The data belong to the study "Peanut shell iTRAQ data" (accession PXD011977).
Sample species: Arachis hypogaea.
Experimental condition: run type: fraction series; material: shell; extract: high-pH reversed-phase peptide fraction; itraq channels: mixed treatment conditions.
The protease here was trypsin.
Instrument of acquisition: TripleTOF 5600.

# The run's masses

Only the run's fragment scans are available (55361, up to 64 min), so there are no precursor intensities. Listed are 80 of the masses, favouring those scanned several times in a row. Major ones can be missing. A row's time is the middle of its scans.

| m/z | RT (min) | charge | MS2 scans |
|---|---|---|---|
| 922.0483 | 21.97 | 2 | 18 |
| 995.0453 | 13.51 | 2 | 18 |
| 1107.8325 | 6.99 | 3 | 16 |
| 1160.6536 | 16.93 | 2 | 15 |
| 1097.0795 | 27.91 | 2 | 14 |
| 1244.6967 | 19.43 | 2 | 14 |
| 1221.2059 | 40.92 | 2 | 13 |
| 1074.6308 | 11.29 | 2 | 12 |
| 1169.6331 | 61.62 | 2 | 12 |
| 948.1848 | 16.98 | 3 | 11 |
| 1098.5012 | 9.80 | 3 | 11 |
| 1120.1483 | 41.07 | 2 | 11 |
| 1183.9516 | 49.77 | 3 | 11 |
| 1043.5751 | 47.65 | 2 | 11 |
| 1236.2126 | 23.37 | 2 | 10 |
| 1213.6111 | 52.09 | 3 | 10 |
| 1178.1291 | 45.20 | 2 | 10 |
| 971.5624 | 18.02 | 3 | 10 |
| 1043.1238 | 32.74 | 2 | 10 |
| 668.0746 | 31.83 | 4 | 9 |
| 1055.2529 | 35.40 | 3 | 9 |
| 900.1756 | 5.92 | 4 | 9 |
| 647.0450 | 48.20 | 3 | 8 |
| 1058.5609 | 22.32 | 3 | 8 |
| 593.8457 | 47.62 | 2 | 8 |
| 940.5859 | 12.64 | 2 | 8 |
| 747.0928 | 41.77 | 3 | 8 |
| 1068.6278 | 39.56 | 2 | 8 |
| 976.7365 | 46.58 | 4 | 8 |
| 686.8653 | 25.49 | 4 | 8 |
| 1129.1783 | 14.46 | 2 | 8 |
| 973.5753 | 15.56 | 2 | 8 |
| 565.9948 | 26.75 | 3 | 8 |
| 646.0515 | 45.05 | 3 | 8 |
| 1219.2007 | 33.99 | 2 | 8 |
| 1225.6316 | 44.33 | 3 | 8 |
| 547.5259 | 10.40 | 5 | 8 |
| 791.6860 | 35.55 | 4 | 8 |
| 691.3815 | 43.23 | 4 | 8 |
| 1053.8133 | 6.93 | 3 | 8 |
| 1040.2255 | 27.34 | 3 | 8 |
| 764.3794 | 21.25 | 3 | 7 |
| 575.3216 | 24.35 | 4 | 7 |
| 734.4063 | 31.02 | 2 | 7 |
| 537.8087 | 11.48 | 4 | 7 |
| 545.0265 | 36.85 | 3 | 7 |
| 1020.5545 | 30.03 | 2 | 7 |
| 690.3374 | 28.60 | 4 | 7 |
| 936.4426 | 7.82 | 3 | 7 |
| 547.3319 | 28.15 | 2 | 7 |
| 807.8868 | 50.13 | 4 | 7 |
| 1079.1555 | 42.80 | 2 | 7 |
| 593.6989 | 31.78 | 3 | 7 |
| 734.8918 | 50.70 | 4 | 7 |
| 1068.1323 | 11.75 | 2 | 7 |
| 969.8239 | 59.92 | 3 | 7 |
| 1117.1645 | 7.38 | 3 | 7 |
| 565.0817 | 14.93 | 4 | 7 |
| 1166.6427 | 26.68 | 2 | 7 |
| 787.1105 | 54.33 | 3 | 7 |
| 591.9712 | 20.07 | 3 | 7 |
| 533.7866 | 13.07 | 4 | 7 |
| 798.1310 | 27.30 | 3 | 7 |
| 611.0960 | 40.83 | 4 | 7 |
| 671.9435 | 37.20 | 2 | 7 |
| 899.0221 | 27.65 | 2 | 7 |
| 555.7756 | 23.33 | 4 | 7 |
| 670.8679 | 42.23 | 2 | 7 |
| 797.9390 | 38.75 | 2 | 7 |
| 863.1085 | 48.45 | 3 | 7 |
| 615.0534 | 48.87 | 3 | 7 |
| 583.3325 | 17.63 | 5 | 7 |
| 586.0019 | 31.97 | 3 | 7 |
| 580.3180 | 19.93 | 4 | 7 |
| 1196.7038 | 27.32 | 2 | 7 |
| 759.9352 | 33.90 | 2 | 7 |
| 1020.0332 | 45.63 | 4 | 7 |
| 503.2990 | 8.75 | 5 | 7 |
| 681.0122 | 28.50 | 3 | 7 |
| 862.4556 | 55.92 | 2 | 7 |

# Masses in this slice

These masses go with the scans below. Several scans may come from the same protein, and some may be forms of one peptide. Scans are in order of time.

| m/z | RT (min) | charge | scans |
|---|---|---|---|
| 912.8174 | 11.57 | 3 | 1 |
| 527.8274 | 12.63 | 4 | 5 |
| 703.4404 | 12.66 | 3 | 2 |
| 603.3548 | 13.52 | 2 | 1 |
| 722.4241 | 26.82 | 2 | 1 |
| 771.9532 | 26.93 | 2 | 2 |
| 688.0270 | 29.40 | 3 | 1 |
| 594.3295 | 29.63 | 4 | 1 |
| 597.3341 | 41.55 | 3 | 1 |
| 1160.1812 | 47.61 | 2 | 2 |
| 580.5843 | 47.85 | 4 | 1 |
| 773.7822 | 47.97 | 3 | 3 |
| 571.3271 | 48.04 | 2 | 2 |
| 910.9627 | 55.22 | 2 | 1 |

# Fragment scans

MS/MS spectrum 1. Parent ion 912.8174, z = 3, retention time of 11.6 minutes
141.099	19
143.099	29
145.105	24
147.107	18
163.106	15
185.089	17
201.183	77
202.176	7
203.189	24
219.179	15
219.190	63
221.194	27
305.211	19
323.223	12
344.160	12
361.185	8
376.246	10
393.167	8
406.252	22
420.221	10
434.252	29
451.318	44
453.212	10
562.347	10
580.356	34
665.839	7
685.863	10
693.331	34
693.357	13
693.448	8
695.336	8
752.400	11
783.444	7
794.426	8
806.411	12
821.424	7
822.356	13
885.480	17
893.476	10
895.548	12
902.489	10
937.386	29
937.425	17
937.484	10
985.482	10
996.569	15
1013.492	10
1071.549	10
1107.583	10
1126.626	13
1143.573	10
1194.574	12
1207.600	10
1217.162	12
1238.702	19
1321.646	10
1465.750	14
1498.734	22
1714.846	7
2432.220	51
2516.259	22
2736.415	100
Marked peaks: 451.32 y(1) +K[iTRAQ8plex], 580.36 y(2) +E, 693.45 y(3) +I, 996.57 y(6) +TTT, 1238.70 y(8) +IE, 434.25 b(1) +[iTRAQ8plex]-E, 693.33 b(4) +GSD, 937.39 b(6) +ED, 1498.73 b(8) +K[iTRAQ8plex]E, 806.41 b(9)(2+) +I, 1143.57 b(15)(2+), 562.35 y(2)-H2O, 1071.55 y(13)-NH3(2+), 1013.49 b(13)-H2O(2+), 406.25 a(1), 305.21 tag ion
What it could be: {"[iTRAQ8plex]-EGSDEDK[iTRAQ8plex]EIETTTIEK[iTRAQ8plex]": 0.99}
From: Lon protease homolog, mitochondrial (Ahy_B09g096340, A0A444XK44)

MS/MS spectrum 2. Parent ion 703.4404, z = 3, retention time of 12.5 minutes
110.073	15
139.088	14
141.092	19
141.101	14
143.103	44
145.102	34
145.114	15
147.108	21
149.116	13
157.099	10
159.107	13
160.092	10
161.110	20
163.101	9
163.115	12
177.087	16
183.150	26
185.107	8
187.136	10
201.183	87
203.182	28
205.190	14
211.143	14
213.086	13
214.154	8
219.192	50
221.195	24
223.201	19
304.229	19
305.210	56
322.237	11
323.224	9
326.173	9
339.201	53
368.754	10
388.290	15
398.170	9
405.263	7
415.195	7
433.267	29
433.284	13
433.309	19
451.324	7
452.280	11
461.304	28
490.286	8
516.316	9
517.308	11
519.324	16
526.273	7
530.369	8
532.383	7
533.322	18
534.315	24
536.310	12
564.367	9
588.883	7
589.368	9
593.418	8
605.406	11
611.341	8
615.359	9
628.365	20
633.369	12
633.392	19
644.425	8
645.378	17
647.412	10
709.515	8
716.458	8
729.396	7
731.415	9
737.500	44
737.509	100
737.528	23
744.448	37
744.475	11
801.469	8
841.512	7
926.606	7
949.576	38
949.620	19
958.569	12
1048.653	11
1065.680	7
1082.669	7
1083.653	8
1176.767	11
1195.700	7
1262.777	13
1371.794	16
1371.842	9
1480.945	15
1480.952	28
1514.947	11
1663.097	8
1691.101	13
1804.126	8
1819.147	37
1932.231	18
Marked peaks: 177.09 y(2) +TG, 628.37 y(6), 1371.79 y(10), 737.51 b(1) +[iTRAQ8plex]-K[iTRAQ8plex], 949.58 b(3) +PD, 1048.65 b(4) +V, 1480.95 b(5) +K[iTRAQ8plex], 1691.10 b(7) +PI, 1819.15 b(8) +Q, 1932.23 b(9) +I, 611.34 y(6)-NH3, 516.32 b(4)-NH3(2+), 709.52 a(1), 1663.10 a(7), 305.21 tag ion
What it could be: {"[iTRAQ8plex]-K[iTRAQ8plex]PDVK[iTRAQ8plex]PIQITG": 0.99}
From: SHSP domain-containing protein (Ahy_A03g011527, A0A445DQZ7)

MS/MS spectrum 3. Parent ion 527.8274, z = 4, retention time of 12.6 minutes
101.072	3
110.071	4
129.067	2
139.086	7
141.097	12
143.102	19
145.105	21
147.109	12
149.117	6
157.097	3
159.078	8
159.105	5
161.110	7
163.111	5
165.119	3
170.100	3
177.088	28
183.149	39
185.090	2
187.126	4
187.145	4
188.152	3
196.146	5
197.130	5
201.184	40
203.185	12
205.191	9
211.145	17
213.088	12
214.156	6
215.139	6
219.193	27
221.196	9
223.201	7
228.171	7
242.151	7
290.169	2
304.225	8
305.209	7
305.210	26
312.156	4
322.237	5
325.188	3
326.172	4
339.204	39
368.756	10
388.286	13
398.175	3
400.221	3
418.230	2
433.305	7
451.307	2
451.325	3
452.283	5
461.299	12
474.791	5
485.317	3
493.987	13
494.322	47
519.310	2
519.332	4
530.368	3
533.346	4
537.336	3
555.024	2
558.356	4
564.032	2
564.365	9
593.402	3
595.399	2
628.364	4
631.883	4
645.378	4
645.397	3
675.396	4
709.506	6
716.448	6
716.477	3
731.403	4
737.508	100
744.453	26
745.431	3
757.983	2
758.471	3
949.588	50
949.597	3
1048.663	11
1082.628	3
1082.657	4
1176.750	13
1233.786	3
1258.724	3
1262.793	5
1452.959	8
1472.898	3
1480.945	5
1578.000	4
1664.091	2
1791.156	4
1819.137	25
The same neutral mass as scan 2, in a different charge state and at about the same time. Recurring here: scan 2's b(1), b(3), b(4), b(5), b(8), y(2) and y(6).
Marked peaks: 177.09 y(2) +TG, 290.17 y(3) +I, 418.23 y(4) +Q, 628.36 y(6) +PI, 737.51 b(1) +[iTRAQ8plex]-K[iTRAQ8plex], 949.60 b(3) +PD, 1048.66 b(4) +V, 1480.95 b(5) +K[iTRAQ8plex], 494.32 b(5)(3+), 1578.00 b(6) +P, 564.37 b(7)(3+) +I, 1819.14 b(8) +Q, 159.08 y(2)-H2O, 400.22 y(4)-H2O, 709.51 a(1), 1452.96 a(5), 1791.16 a(8), 452.28 internal PIQI, 744.45 internal PDVK[iTRAQ8plex], 305.21 tag ion
What it could be: {"[iTRAQ8plex]-K[iTRAQ8plex]PDVK[iTRAQ8plex]PIQITG": 0.99}
From: SHSP domain-containing protein (Ahy_A03g011527, A0A445DQZ7)

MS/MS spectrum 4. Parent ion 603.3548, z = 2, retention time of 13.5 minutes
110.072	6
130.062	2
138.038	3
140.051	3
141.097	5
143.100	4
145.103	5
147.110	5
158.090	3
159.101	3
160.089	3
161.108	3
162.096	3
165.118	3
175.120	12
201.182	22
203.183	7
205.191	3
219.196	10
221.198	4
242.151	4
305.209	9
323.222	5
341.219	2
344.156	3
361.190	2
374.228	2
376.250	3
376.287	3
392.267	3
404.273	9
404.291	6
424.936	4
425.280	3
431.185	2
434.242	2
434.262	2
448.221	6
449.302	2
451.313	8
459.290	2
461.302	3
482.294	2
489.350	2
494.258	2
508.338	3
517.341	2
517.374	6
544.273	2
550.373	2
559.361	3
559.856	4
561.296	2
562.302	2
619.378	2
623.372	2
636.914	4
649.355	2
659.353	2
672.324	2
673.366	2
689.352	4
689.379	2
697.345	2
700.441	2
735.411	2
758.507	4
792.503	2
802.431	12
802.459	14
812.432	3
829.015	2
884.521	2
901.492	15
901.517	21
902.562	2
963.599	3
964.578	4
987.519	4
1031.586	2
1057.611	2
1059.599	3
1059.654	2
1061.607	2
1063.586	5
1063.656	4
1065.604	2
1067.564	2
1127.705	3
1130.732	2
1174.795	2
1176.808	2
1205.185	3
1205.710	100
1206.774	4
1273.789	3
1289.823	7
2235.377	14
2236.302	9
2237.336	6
Marked peaks: 175.12 y(1) +R, 361.19 y(3) +GE, 448.22 y(4) +S, 561.30 y(5) +I, 689.35 y(6) +Q, 802.43 y(7) +L, 404.27 b(1) +[iTRAQ8plex]-V, 517.37 b(2) +L, 758.51 b(4) +QI, 902.56 b(6) +SG, 1031.59 b(7) +E, 158.09 y(1)-NH3, 344.16 y(3)-NH3, 431.19 y(4)-NH3, 544.27 y(5)-NH3, 672.32 y(6)-NH3, 376.29 a(1), 1205.71 prec
What it could be: {"[iTRAQ8plex]-VLQISGER": 0.90}
From: SHSP domain-containing protein (Ahy_A03g011527, A0A445DQZ7)

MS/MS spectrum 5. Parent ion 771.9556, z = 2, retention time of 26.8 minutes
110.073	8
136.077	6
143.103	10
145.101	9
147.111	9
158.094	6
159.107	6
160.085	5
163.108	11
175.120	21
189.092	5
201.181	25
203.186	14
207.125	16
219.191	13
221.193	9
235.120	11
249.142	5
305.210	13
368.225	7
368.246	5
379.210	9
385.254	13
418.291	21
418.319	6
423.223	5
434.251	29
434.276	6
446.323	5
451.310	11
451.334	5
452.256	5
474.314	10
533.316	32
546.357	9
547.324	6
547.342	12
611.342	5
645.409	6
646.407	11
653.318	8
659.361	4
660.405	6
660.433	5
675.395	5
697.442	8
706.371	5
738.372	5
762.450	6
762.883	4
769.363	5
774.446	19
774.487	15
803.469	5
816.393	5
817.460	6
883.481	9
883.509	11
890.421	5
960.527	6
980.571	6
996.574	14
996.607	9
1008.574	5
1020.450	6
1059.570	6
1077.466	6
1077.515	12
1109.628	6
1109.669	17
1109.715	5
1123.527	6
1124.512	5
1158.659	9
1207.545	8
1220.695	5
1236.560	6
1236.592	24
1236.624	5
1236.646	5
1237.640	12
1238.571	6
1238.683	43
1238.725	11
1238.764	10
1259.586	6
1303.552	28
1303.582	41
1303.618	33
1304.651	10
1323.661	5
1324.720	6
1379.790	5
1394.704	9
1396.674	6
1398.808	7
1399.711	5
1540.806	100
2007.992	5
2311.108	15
Marked peaks: 175.12 y(1) +R, 385.25 y(3) +PL, 697.44 y(6) +NVV, 883.51 y(8) +GE, 996.57 y(9) +L, 1109.67 y(10) +I, 434.25 b(1) +[iTRAQ8plex]-E, 547.34 b(2) +I, 660.43 b(3) +L, 960.53 b(6) +GEN, 1158.66 b(8) +VV, 158.09 y(1)-NH3, 368.23 y(3)-NH3, 1238.68 b(9)-NH3
What it could be: {"[iTRAQ8plex]-EILGENVVPLR": 0.99}
From: Arf-GAP domain-containing protein (Ahy_A05g023106, A0A445D2X9)

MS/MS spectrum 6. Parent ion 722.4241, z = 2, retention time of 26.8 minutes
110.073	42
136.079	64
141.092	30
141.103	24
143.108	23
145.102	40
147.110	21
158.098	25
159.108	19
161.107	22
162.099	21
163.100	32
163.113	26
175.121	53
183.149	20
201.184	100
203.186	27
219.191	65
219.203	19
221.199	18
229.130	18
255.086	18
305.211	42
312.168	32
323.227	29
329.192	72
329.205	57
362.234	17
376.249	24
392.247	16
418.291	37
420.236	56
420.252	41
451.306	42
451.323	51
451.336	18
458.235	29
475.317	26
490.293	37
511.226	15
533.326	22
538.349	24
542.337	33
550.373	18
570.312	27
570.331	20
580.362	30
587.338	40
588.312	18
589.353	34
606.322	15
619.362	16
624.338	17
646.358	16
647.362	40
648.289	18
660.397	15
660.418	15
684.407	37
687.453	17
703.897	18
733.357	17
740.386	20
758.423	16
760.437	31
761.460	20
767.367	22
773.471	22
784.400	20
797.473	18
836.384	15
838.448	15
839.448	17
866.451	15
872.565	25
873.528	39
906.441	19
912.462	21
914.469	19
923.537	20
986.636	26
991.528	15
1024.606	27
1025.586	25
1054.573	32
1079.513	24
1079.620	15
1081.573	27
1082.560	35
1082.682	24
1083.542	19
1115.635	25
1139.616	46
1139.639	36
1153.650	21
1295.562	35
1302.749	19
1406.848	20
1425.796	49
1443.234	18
Marked peaks: 175.12 y(1) +R, 329.19 y(3) +PG, 458.24 y(4) +E, 684.41 y(6) +II, 797.47 y(7) +L, 1024.61 y(9) +LN, 420.24 b(1) +[iTRAQ8plex]-D, 533.33 b(2) +L, 647.36 b(3) +N, 760.44 b(4) +L, 873.53 b(5) +I, 986.64 b(6) +I, 1115.64 b(7) +E, 312.17 y(3)-NH3, 392.25 a(1), 619.36 a(3), 305.21 tag ion
What it could be: {"[iTRAQ8plex]-DLNLIIEPGR": 0.99}
From: diaminopimelate decarboxylase (Ahy_A10g047668, A0A445B363)

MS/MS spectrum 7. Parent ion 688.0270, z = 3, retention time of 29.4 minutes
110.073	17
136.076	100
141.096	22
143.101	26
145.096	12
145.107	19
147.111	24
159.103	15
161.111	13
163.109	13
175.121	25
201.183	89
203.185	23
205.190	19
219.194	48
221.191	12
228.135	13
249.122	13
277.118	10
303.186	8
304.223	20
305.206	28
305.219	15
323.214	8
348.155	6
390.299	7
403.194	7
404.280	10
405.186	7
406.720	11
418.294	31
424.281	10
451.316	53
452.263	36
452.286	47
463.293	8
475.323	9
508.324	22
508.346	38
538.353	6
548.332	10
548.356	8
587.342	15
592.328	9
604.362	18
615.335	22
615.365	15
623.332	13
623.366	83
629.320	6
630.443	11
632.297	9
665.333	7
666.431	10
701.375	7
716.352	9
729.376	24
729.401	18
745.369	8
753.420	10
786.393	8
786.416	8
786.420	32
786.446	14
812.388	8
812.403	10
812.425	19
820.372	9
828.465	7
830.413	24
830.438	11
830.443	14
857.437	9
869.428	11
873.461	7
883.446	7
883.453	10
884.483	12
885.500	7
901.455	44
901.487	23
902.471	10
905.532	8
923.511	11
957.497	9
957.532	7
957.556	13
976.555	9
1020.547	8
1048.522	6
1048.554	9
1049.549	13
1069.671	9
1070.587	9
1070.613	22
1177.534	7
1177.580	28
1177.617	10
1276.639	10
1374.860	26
Marked peaks: 451.32 y(1) +K[iTRAQ8plex], 508.35 y(2) +G, 623.37 y(3) +N[Deamidated], 786.42 y(4) +Y, 885.50 y(5) +V, 452.29 b(1) +[iTRAQ8plex]-F, 615.34 b(2) +Y, 729.38 b(3) +N, 830.44 b(4) +T, 901.49 b(5) +A, 1048.55 b(6) +F, 1177.58 b(7) +Q[Deamidated], 1276.64 b(8) +V, 812.43 b(4)-H2O, 883.45 b(5)-H2O, 424.28 a(1), 587.34 a(2), 1020.55 a(6), 348.16 internal AFQ[Deamidated], 136.08 imm Y
What it could be: {"[iTRAQ8plex]-FYNTAFQ[Deamidated]VYN[Deamidated]GK[iTRAQ8plex]": 0.95, "[iTRAQ8plex]-FYNTAFQVYN[Deamidated]GK[iTRAQ8plex] selected as M+1": 0.05}
Deamidation and a 13C precursor both add about 1 Da.
From: Subtilisin-like protease (Ahy_A04g017849, A0A445DC80)

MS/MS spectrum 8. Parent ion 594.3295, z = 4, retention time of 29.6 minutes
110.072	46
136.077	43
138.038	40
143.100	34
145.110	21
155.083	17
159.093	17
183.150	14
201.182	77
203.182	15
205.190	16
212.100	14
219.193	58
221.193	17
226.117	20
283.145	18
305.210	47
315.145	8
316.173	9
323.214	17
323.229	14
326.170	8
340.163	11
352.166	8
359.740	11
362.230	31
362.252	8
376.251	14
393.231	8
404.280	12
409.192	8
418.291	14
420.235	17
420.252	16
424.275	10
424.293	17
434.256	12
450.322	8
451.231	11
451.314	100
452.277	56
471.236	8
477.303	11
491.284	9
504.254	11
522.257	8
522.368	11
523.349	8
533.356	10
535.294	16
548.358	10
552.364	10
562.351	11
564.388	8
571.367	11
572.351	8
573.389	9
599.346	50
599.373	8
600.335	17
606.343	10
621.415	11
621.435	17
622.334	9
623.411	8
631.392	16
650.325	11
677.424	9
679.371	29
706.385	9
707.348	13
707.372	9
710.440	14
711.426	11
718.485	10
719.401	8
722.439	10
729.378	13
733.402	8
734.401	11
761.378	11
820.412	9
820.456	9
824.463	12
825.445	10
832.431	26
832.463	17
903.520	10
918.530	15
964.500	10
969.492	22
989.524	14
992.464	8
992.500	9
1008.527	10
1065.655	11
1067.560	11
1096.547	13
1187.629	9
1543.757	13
Marked peaks: 451.31 y(1) +K[iTRAQ8plex], 564.39 y(2) +L, 621.42 y(3) +G, 718.49 y(4) +P, 359.74 y(4)(2+), 434.26 b(1) +[iTRAQ8plex]-E, 535.29 b(2) +T, 832.43 b(5) +PEA, 969.49 b(6) +H, 1543.76 b(11), 820.41 b(12)-NH3(2+), 110.07 imm H, 305.21 tag ion
What it could be: {"[iTRAQ8plex]-ETPEAHVFNVDLPGLK[iTRAQ8plex]": 0.99}
From: a variant or close relative of SHSP domain-containing protein (Ahy_A03g011527, A0A445DQZ7)

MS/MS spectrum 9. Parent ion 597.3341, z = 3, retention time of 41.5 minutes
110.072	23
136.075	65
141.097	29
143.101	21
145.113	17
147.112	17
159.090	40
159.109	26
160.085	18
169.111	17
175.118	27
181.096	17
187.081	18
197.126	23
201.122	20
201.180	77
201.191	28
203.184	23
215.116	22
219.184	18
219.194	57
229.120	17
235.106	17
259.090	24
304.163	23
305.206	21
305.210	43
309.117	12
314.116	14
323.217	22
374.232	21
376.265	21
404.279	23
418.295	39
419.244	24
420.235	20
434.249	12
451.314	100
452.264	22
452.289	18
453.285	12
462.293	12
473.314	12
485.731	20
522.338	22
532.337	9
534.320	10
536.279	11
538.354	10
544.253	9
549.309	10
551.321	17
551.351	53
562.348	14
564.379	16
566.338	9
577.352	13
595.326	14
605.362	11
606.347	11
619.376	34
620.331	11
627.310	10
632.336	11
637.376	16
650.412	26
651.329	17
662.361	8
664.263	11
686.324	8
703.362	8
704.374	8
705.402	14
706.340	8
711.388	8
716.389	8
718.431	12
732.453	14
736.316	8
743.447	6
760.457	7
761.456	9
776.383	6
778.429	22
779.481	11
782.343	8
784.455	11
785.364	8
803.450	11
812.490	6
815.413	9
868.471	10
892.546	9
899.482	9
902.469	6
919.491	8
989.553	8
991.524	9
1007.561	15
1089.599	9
Marked peaks: no assignments
What it could be: unknown

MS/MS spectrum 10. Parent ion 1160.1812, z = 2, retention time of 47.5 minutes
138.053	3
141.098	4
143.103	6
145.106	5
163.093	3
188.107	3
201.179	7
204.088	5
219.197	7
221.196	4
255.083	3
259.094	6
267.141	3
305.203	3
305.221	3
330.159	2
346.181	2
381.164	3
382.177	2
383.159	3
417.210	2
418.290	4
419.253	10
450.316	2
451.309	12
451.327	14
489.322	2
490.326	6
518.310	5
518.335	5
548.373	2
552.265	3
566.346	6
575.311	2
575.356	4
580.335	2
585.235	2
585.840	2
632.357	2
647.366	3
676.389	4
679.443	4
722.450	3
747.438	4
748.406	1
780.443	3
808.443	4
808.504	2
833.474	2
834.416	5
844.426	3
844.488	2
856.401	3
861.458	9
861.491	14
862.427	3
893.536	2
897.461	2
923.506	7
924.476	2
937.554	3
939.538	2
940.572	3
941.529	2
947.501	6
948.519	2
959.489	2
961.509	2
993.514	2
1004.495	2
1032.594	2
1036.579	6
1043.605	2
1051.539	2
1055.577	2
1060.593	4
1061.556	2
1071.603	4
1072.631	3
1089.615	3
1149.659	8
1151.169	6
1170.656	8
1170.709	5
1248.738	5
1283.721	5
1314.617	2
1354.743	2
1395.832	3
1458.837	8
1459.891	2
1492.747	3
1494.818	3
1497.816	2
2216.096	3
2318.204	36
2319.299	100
Marked peaks: 451.33 y(1) +K[iTRAQ8plex], 566.35 y(2) +D, 923.51 y(5) +DEI, 1036.58 y(6) +I, 1149.66 y(7) +L, 1248.74 y(8) +V, 419.25 b(1) +[iTRAQ8plex]-N, 575.36 b(3) +VG, 676.39 b(4) +T, 747.44 b(5) +A, 861.46 b(6) +N, 1071.60 b(8) +PL, 1170.66 b(9) +V, 1494.82 b(12)-NH3, 490.33 a(2), 833.47 a(6), 1043.61 a(8), 1151.17 prec-H2O(2+)
What it could be: {"[iTRAQ8plex]-NVGTANPLVLIDEIDK[iTRAQ8plex]": 0.99}
From: Lon protease homolog, mitochondrial (Ahy_B09g096340, A0A444XK44)

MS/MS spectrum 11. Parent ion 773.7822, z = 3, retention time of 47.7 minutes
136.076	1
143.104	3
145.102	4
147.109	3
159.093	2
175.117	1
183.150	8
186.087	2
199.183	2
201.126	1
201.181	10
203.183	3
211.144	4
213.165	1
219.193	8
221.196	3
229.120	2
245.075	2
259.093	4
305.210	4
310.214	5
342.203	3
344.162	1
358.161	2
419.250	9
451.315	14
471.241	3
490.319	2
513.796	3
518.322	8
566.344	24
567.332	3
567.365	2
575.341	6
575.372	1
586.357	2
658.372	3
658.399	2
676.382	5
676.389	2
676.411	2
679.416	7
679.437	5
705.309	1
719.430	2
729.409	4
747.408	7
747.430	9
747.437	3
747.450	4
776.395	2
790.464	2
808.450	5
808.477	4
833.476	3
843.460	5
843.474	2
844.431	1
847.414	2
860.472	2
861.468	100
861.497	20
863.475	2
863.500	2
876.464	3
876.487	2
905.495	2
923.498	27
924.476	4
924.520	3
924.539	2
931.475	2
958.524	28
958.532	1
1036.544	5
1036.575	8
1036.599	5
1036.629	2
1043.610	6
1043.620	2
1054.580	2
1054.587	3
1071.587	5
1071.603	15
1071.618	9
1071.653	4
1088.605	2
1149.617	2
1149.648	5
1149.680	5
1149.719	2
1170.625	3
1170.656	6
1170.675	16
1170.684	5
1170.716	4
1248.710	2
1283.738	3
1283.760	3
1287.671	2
Same neutral mass as scan 10, at another charge and at about the same time. Shared peaks include scan 10's b(5), b(6), b(8), b(9), y(2), y(5), y(6) and y(7).
Marked peaks: 451.32 y(1) +K[iTRAQ8plex], 566.34 y(2) +D, 679.44 y(3) +I, 808.48 y(4) +E, 923.50 y(5) +D, 1036.58 y(6) +I, 1149.68 y(7) +L, 419.25 b(1) +[iTRAQ8plex]-N, 518.32 b(2) +V, 575.34 b(3) +G, 676.39 b(4) +T, 747.43 b(5) +A, 861.47 b(6) +N, 958.52 b(7) +P, 1071.60 b(8) +L, 1170.68 b(9) +V, 1283.76 b(10) +L, 790.46 y(4)-H2O, 905.50 y(5)-H2O, 658.37 b(4)-H2O, 729.41 b(5)-H2O, 843.46 b(6)-H2O, 844.43 b(6)-NH3, 1054.59 b(8)-NH3, 719.43 a(5), 833.48 a(6), 1043.61 a(8), 183.15 internal PL-CO, 186.09 internal AN, 211.14 internal PL, 229.12 internal ID, 245.08 internal DE, 310.21 internal PLV, 342.20 internal LID, 358.16 internal IDE, 471.24 internal LIDE, 305.21 tag ion
What it could be: {"[iTRAQ8plex]-NVGTANPLVLIDEIDK[iTRAQ8plex]": 0.99}
From: Lon protease homolog, mitochondrial (Ahy_B09g096340, A0A444XK44)

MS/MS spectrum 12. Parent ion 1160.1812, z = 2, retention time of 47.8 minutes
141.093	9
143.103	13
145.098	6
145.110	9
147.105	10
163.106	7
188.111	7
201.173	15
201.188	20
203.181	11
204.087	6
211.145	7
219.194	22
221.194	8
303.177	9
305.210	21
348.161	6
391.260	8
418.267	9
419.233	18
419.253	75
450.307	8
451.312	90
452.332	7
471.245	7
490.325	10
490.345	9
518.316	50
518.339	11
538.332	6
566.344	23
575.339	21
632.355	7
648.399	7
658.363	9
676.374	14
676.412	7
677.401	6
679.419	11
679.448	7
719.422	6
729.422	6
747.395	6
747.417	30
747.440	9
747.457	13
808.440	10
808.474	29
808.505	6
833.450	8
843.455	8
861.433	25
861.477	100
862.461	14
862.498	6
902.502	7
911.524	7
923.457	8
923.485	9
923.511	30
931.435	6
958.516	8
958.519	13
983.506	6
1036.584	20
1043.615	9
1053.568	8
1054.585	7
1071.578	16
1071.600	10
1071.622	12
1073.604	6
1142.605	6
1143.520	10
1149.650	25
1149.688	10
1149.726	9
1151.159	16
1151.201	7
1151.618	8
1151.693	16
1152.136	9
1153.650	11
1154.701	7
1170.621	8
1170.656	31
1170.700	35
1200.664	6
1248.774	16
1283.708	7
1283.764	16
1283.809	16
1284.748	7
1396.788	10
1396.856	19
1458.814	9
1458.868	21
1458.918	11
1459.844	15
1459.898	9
Same precursor as scan 10 and at about the same time. Recurring here: that scan's b(1), b(5), b(6), b(8), y(2), y(5), y(6) and y(7).
Marked peaks: 451.31 y(1) +K[iTRAQ8plex], 566.34 y(2) +D, 679.42 y(3) +I, 808.47 y(4) +E, 923.51 y(5) +D, 1036.58 y(6) +I, 1149.65 y(7) +L, 1458.87 y(10) +PLV, 419.25 b(1) +[iTRAQ8plex]-N, 518.32 b(2) +V, 575.34 b(3) +G, 747.44 b(5) +TA, 861.48 b(6) +N, 958.52 b(7) +P, 1071.60 b(8) +L, 1170.70 b(9) +V, 1283.76 b(10) +L, 1396.86 b(11) +I, 729.42 b(5)-H2O, 843.46 b(6)-H2O, 1054.59 b(8)-NH3, 1153.65 b(9)-NH3, 391.26 a(1), 490.33 a(2), 1043.62 a(8), 1151.16 prec-H2O(2+), 211.15 internal PL, 471.25 internal LIDE, 305.21 tag ion
What it could be: {"[iTRAQ8plex]-NVGTANPLVLIDEIDK[iTRAQ8plex]": 0.99}
From: Lon protease homolog, mitochondrial (Ahy_B09g096340, A0A444XK44)

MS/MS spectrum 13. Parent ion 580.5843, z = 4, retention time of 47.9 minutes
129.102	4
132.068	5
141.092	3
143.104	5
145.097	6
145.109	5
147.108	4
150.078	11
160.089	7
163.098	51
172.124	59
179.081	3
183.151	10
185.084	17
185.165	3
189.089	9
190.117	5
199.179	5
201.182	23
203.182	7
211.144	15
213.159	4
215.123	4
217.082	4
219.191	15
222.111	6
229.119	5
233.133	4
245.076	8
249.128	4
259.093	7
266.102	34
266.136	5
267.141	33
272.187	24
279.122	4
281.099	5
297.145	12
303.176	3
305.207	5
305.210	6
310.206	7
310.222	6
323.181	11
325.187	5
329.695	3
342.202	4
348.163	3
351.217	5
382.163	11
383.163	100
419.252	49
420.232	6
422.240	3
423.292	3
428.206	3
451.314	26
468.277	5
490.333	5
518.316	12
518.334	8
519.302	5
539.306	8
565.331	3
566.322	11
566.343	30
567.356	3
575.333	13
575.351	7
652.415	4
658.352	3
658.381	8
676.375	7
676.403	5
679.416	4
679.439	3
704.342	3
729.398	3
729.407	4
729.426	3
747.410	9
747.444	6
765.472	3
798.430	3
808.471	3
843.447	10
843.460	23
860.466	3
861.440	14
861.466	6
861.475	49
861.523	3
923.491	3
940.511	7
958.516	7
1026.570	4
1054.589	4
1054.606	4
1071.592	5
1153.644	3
The same neutral mass as scan 11, in a different charge state and at about the same time. Recurring here: that scan's b(6), b(7), b(8), y(1), y(2), y(3), y(4) and y(5).
Marked peaks: 451.31 y(1) +K[iTRAQ8plex], 566.34 y(2) +D, 679.44 y(3) +I, 808.47 y(4) +E, 923.49 y(5) +D, 575.33 y(7)(2+) +LI, 419.25 b(1) +[iTRAQ8plex]-N, 518.32 b(2) +V, 575.35 b(3) +G, 676.40 b(4) +T, 747.44 b(5) +A, 861.48 b(6) +N, 958.52 b(7) +P, 1071.59 b(8) +L, 566.32 y(7)-H2O(2+), 658.38 b(4)-H2O, 729.43 b(5)-H2O, 843.46 b(6)-H2O, 940.51 b(7)-H2O, 1054.59 b(8)-NH3, 1153.64 b(9)-NH3, 490.33 a(2), 325.19 internal NPL, 342.20 internal LID, 423.29 internal PLVL, 305.21 tag ion
What it could be: {"[iTRAQ8plex]-NVGTANPLVLIDEIDK[iTRAQ8plex]": 0.99}
From: Lon protease homolog, mitochondrial (Ahy_B09g096340, A0A444XK44)

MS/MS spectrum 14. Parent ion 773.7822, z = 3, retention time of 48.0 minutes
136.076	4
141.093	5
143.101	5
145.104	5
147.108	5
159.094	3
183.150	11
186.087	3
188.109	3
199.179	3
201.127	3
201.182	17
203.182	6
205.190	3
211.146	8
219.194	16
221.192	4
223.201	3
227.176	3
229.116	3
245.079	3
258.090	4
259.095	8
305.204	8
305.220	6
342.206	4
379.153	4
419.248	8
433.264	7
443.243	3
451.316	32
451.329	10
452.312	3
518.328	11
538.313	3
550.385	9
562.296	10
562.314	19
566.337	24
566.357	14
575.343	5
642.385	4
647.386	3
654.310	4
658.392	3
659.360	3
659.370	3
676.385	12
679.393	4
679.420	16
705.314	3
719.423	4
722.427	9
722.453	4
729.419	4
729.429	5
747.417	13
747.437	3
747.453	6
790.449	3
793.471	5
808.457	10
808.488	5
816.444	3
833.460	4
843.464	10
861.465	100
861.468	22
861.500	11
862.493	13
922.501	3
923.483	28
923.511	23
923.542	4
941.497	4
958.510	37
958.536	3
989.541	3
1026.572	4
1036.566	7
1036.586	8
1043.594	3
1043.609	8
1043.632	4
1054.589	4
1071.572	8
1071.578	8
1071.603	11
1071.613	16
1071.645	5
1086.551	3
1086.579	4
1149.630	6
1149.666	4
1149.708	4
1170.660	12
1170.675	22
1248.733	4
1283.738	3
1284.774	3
Same precursor as scan 11 and at about the same time. Recurring here: that scan's b(8), b(9), b(10), y(1), y(2), y(5), y(6) and y(7).
Marked peaks: 451.32 y(1) +K[iTRAQ8plex], 566.34 y(2) +D, 679.42 y(3) +I, 808.46 y(4) +E, 923.51 y(5) +D, 1036.59 y(6) +I, 1149.67 y(7) +L, 1248.73 y(8) +V, 419.25 b(1) +[iTRAQ8plex]-N, 518.33 b(2) +V, 575.34 b(3) +G, 676.39 b(4) +T, 747.44 b(5) +A, 861.47 b(6) +N, 958.54 b(7) +P, 1071.61 b(8) +L, 1170.68 b(9) +V, 1283.74 b(10) +L, 790.45 y(4)-H2O, 658.39 b(4)-H2O, 659.37 b(4)-NH3, 729.42 b(5)-H2O, 843.46 b(6)-H2O, 941.50 b(7)-NH3, 1054.59 b(8)-NH3, 1043.61 a(8)
What it could be: {"[iTRAQ8plex]-NVGTANPLVLIDEIDK[iTRAQ8plex]": 0.99}
From: Lon protease homolog, mitochondrial (Ahy_B09g096340, A0A444XK44)

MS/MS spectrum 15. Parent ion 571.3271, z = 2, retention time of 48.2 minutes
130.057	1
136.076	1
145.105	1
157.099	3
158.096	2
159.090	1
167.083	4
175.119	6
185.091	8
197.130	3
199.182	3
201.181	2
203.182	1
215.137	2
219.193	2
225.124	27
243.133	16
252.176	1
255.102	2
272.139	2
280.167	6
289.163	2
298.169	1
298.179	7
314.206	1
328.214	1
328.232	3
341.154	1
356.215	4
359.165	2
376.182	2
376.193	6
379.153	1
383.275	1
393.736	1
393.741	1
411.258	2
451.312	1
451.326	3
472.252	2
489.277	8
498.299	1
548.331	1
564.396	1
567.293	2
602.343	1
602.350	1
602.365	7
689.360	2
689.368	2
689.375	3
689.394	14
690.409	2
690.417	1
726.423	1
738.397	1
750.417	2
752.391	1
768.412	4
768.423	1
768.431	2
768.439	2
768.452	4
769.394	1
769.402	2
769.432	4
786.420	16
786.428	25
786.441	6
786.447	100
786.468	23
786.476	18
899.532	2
Marked peaks: 175.12 y(1) +R, 289.16 y(2) +N, 376.19 y(3) +S, 489.28 y(4) +L, 602.37 y(5) +L, 689.39 y(6) +S, 786.45 y(7) +P, 899.53 y(8) +I, 243.13 b(2) +[Acetyl]-SL, 356.22 b(3) +I, 272.14 y(2)-NH3, 359.17 y(3)-NH3, 472.25 y(4)-NH3, 768.44 y(7)-H2O, 498.30 y(9)-NH3(2+), 225.12 b(2)-H2O, 215.14 a(2), 157.10 internal PS-CO, 167.08 internal PS-H2O, 185.09 internal PS, 314.21 internal SLL, 411.26 internal LIPS
What it could be: {"[Acetyl]-SLIPSLLSNR": 0.99}
From: a variant or close relative of SHSP domain-containing protein (Ahy_A03g011527, A0A445DQZ7)

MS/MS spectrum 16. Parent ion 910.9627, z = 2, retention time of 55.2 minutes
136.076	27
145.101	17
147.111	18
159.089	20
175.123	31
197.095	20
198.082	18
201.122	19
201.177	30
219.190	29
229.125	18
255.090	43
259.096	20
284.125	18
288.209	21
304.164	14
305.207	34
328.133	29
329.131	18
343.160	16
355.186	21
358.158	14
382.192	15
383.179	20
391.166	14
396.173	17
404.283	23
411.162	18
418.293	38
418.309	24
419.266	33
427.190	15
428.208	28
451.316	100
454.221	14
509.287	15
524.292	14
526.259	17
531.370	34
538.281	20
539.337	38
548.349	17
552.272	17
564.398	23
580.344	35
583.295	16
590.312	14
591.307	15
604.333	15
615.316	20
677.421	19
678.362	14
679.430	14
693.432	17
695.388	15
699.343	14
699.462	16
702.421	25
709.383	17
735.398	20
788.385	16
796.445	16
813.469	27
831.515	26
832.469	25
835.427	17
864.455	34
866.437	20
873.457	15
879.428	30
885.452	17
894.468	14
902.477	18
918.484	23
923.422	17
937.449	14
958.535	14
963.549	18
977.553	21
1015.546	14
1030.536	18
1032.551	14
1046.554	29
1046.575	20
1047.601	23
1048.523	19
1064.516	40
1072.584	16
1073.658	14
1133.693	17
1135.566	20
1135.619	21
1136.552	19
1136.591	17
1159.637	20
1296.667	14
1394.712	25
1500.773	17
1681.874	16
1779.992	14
Marked peaks: no assignments
What it could be: unknown

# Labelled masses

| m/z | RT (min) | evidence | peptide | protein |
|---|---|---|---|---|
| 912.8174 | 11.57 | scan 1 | [iTRAQ8plex]-EGSDEDK[iTRAQ8plex]EIETTTIEK[iTRAQ8plex] | Lon protease homolog, mitochondrial (A0A444XK44) |
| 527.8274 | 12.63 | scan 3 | [iTRAQ8plex]-K[iTRAQ8plex]PDVK[iTRAQ8plex]PIQITG | SHSP domain-containing protein (A0A445DQZ7) |
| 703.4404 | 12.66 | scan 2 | [iTRAQ8plex]-K[iTRAQ8plex]PDVK[iTRAQ8plex]PIQITG | SHSP domain-containing protein (A0A445DQZ7) |
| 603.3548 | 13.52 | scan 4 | [iTRAQ8plex]-VLQISGER | SHSP domain-containing protein (A0A445DQZ7) |
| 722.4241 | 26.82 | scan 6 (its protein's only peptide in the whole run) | [iTRAQ8plex]-DLNLIIEPGR | diaminopimelate decarboxylase (A0A445B363) (rests on one peptide) |
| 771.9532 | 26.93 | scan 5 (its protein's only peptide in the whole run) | [iTRAQ8plex]-EILGENVVPLR | Arf-GAP domain-containing protein (A0A445D2X9) (rests on one peptide) |
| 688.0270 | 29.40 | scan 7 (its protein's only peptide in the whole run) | [iTRAQ8plex]-FYNTAFQ[Deamidated]VYN[Deamidated]GK[iTRAQ8plex] | Subtilisin-like protease (A0A445DC80) (rests on one peptide) |
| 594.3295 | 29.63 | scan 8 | [iTRAQ8plex]-ETPEAHVFNVDLPGLK[iTRAQ8plex] | a variant or close relative of SHSP domain-containing protein (A0A445DQZ7) |
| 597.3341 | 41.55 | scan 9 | no label | - |
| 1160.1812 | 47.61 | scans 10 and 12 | [iTRAQ8plex]-NVGTANPLVLIDEIDK[iTRAQ8plex] | Lon protease homolog, mitochondrial (A0A444XK44) |
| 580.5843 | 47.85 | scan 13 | [iTRAQ8plex]-NVGTANPLVLIDEIDK[iTRAQ8plex] | Lon protease homolog, mitochondrial (A0A444XK44) |
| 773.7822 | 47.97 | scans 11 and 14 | [iTRAQ8plex]-NVGTANPLVLIDEIDK[iTRAQ8plex] | Lon protease homolog, mitochondrial (A0A444XK44) |
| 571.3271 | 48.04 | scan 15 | [Acetyl]-SLIPSLLSNR | a variant or close relative of SHSP domain-containing protein (A0A445DQZ7) |
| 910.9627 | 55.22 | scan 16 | no label | - |

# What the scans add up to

- Scans 1, 10, 11, 12, 13 and 14: 2 peptides of Lon protease homolog, mitochondrial (Ahy_B09g096340, A0A444XK44). These scans cover residues 531-546 and 759-774 of its 995 residues.
- Scans 2, 3, 4, 8 and 15: 4 peptides of SHSP domain-containing protein (Ahy_A03g011527, A0A445DQZ7) or of its close relatives.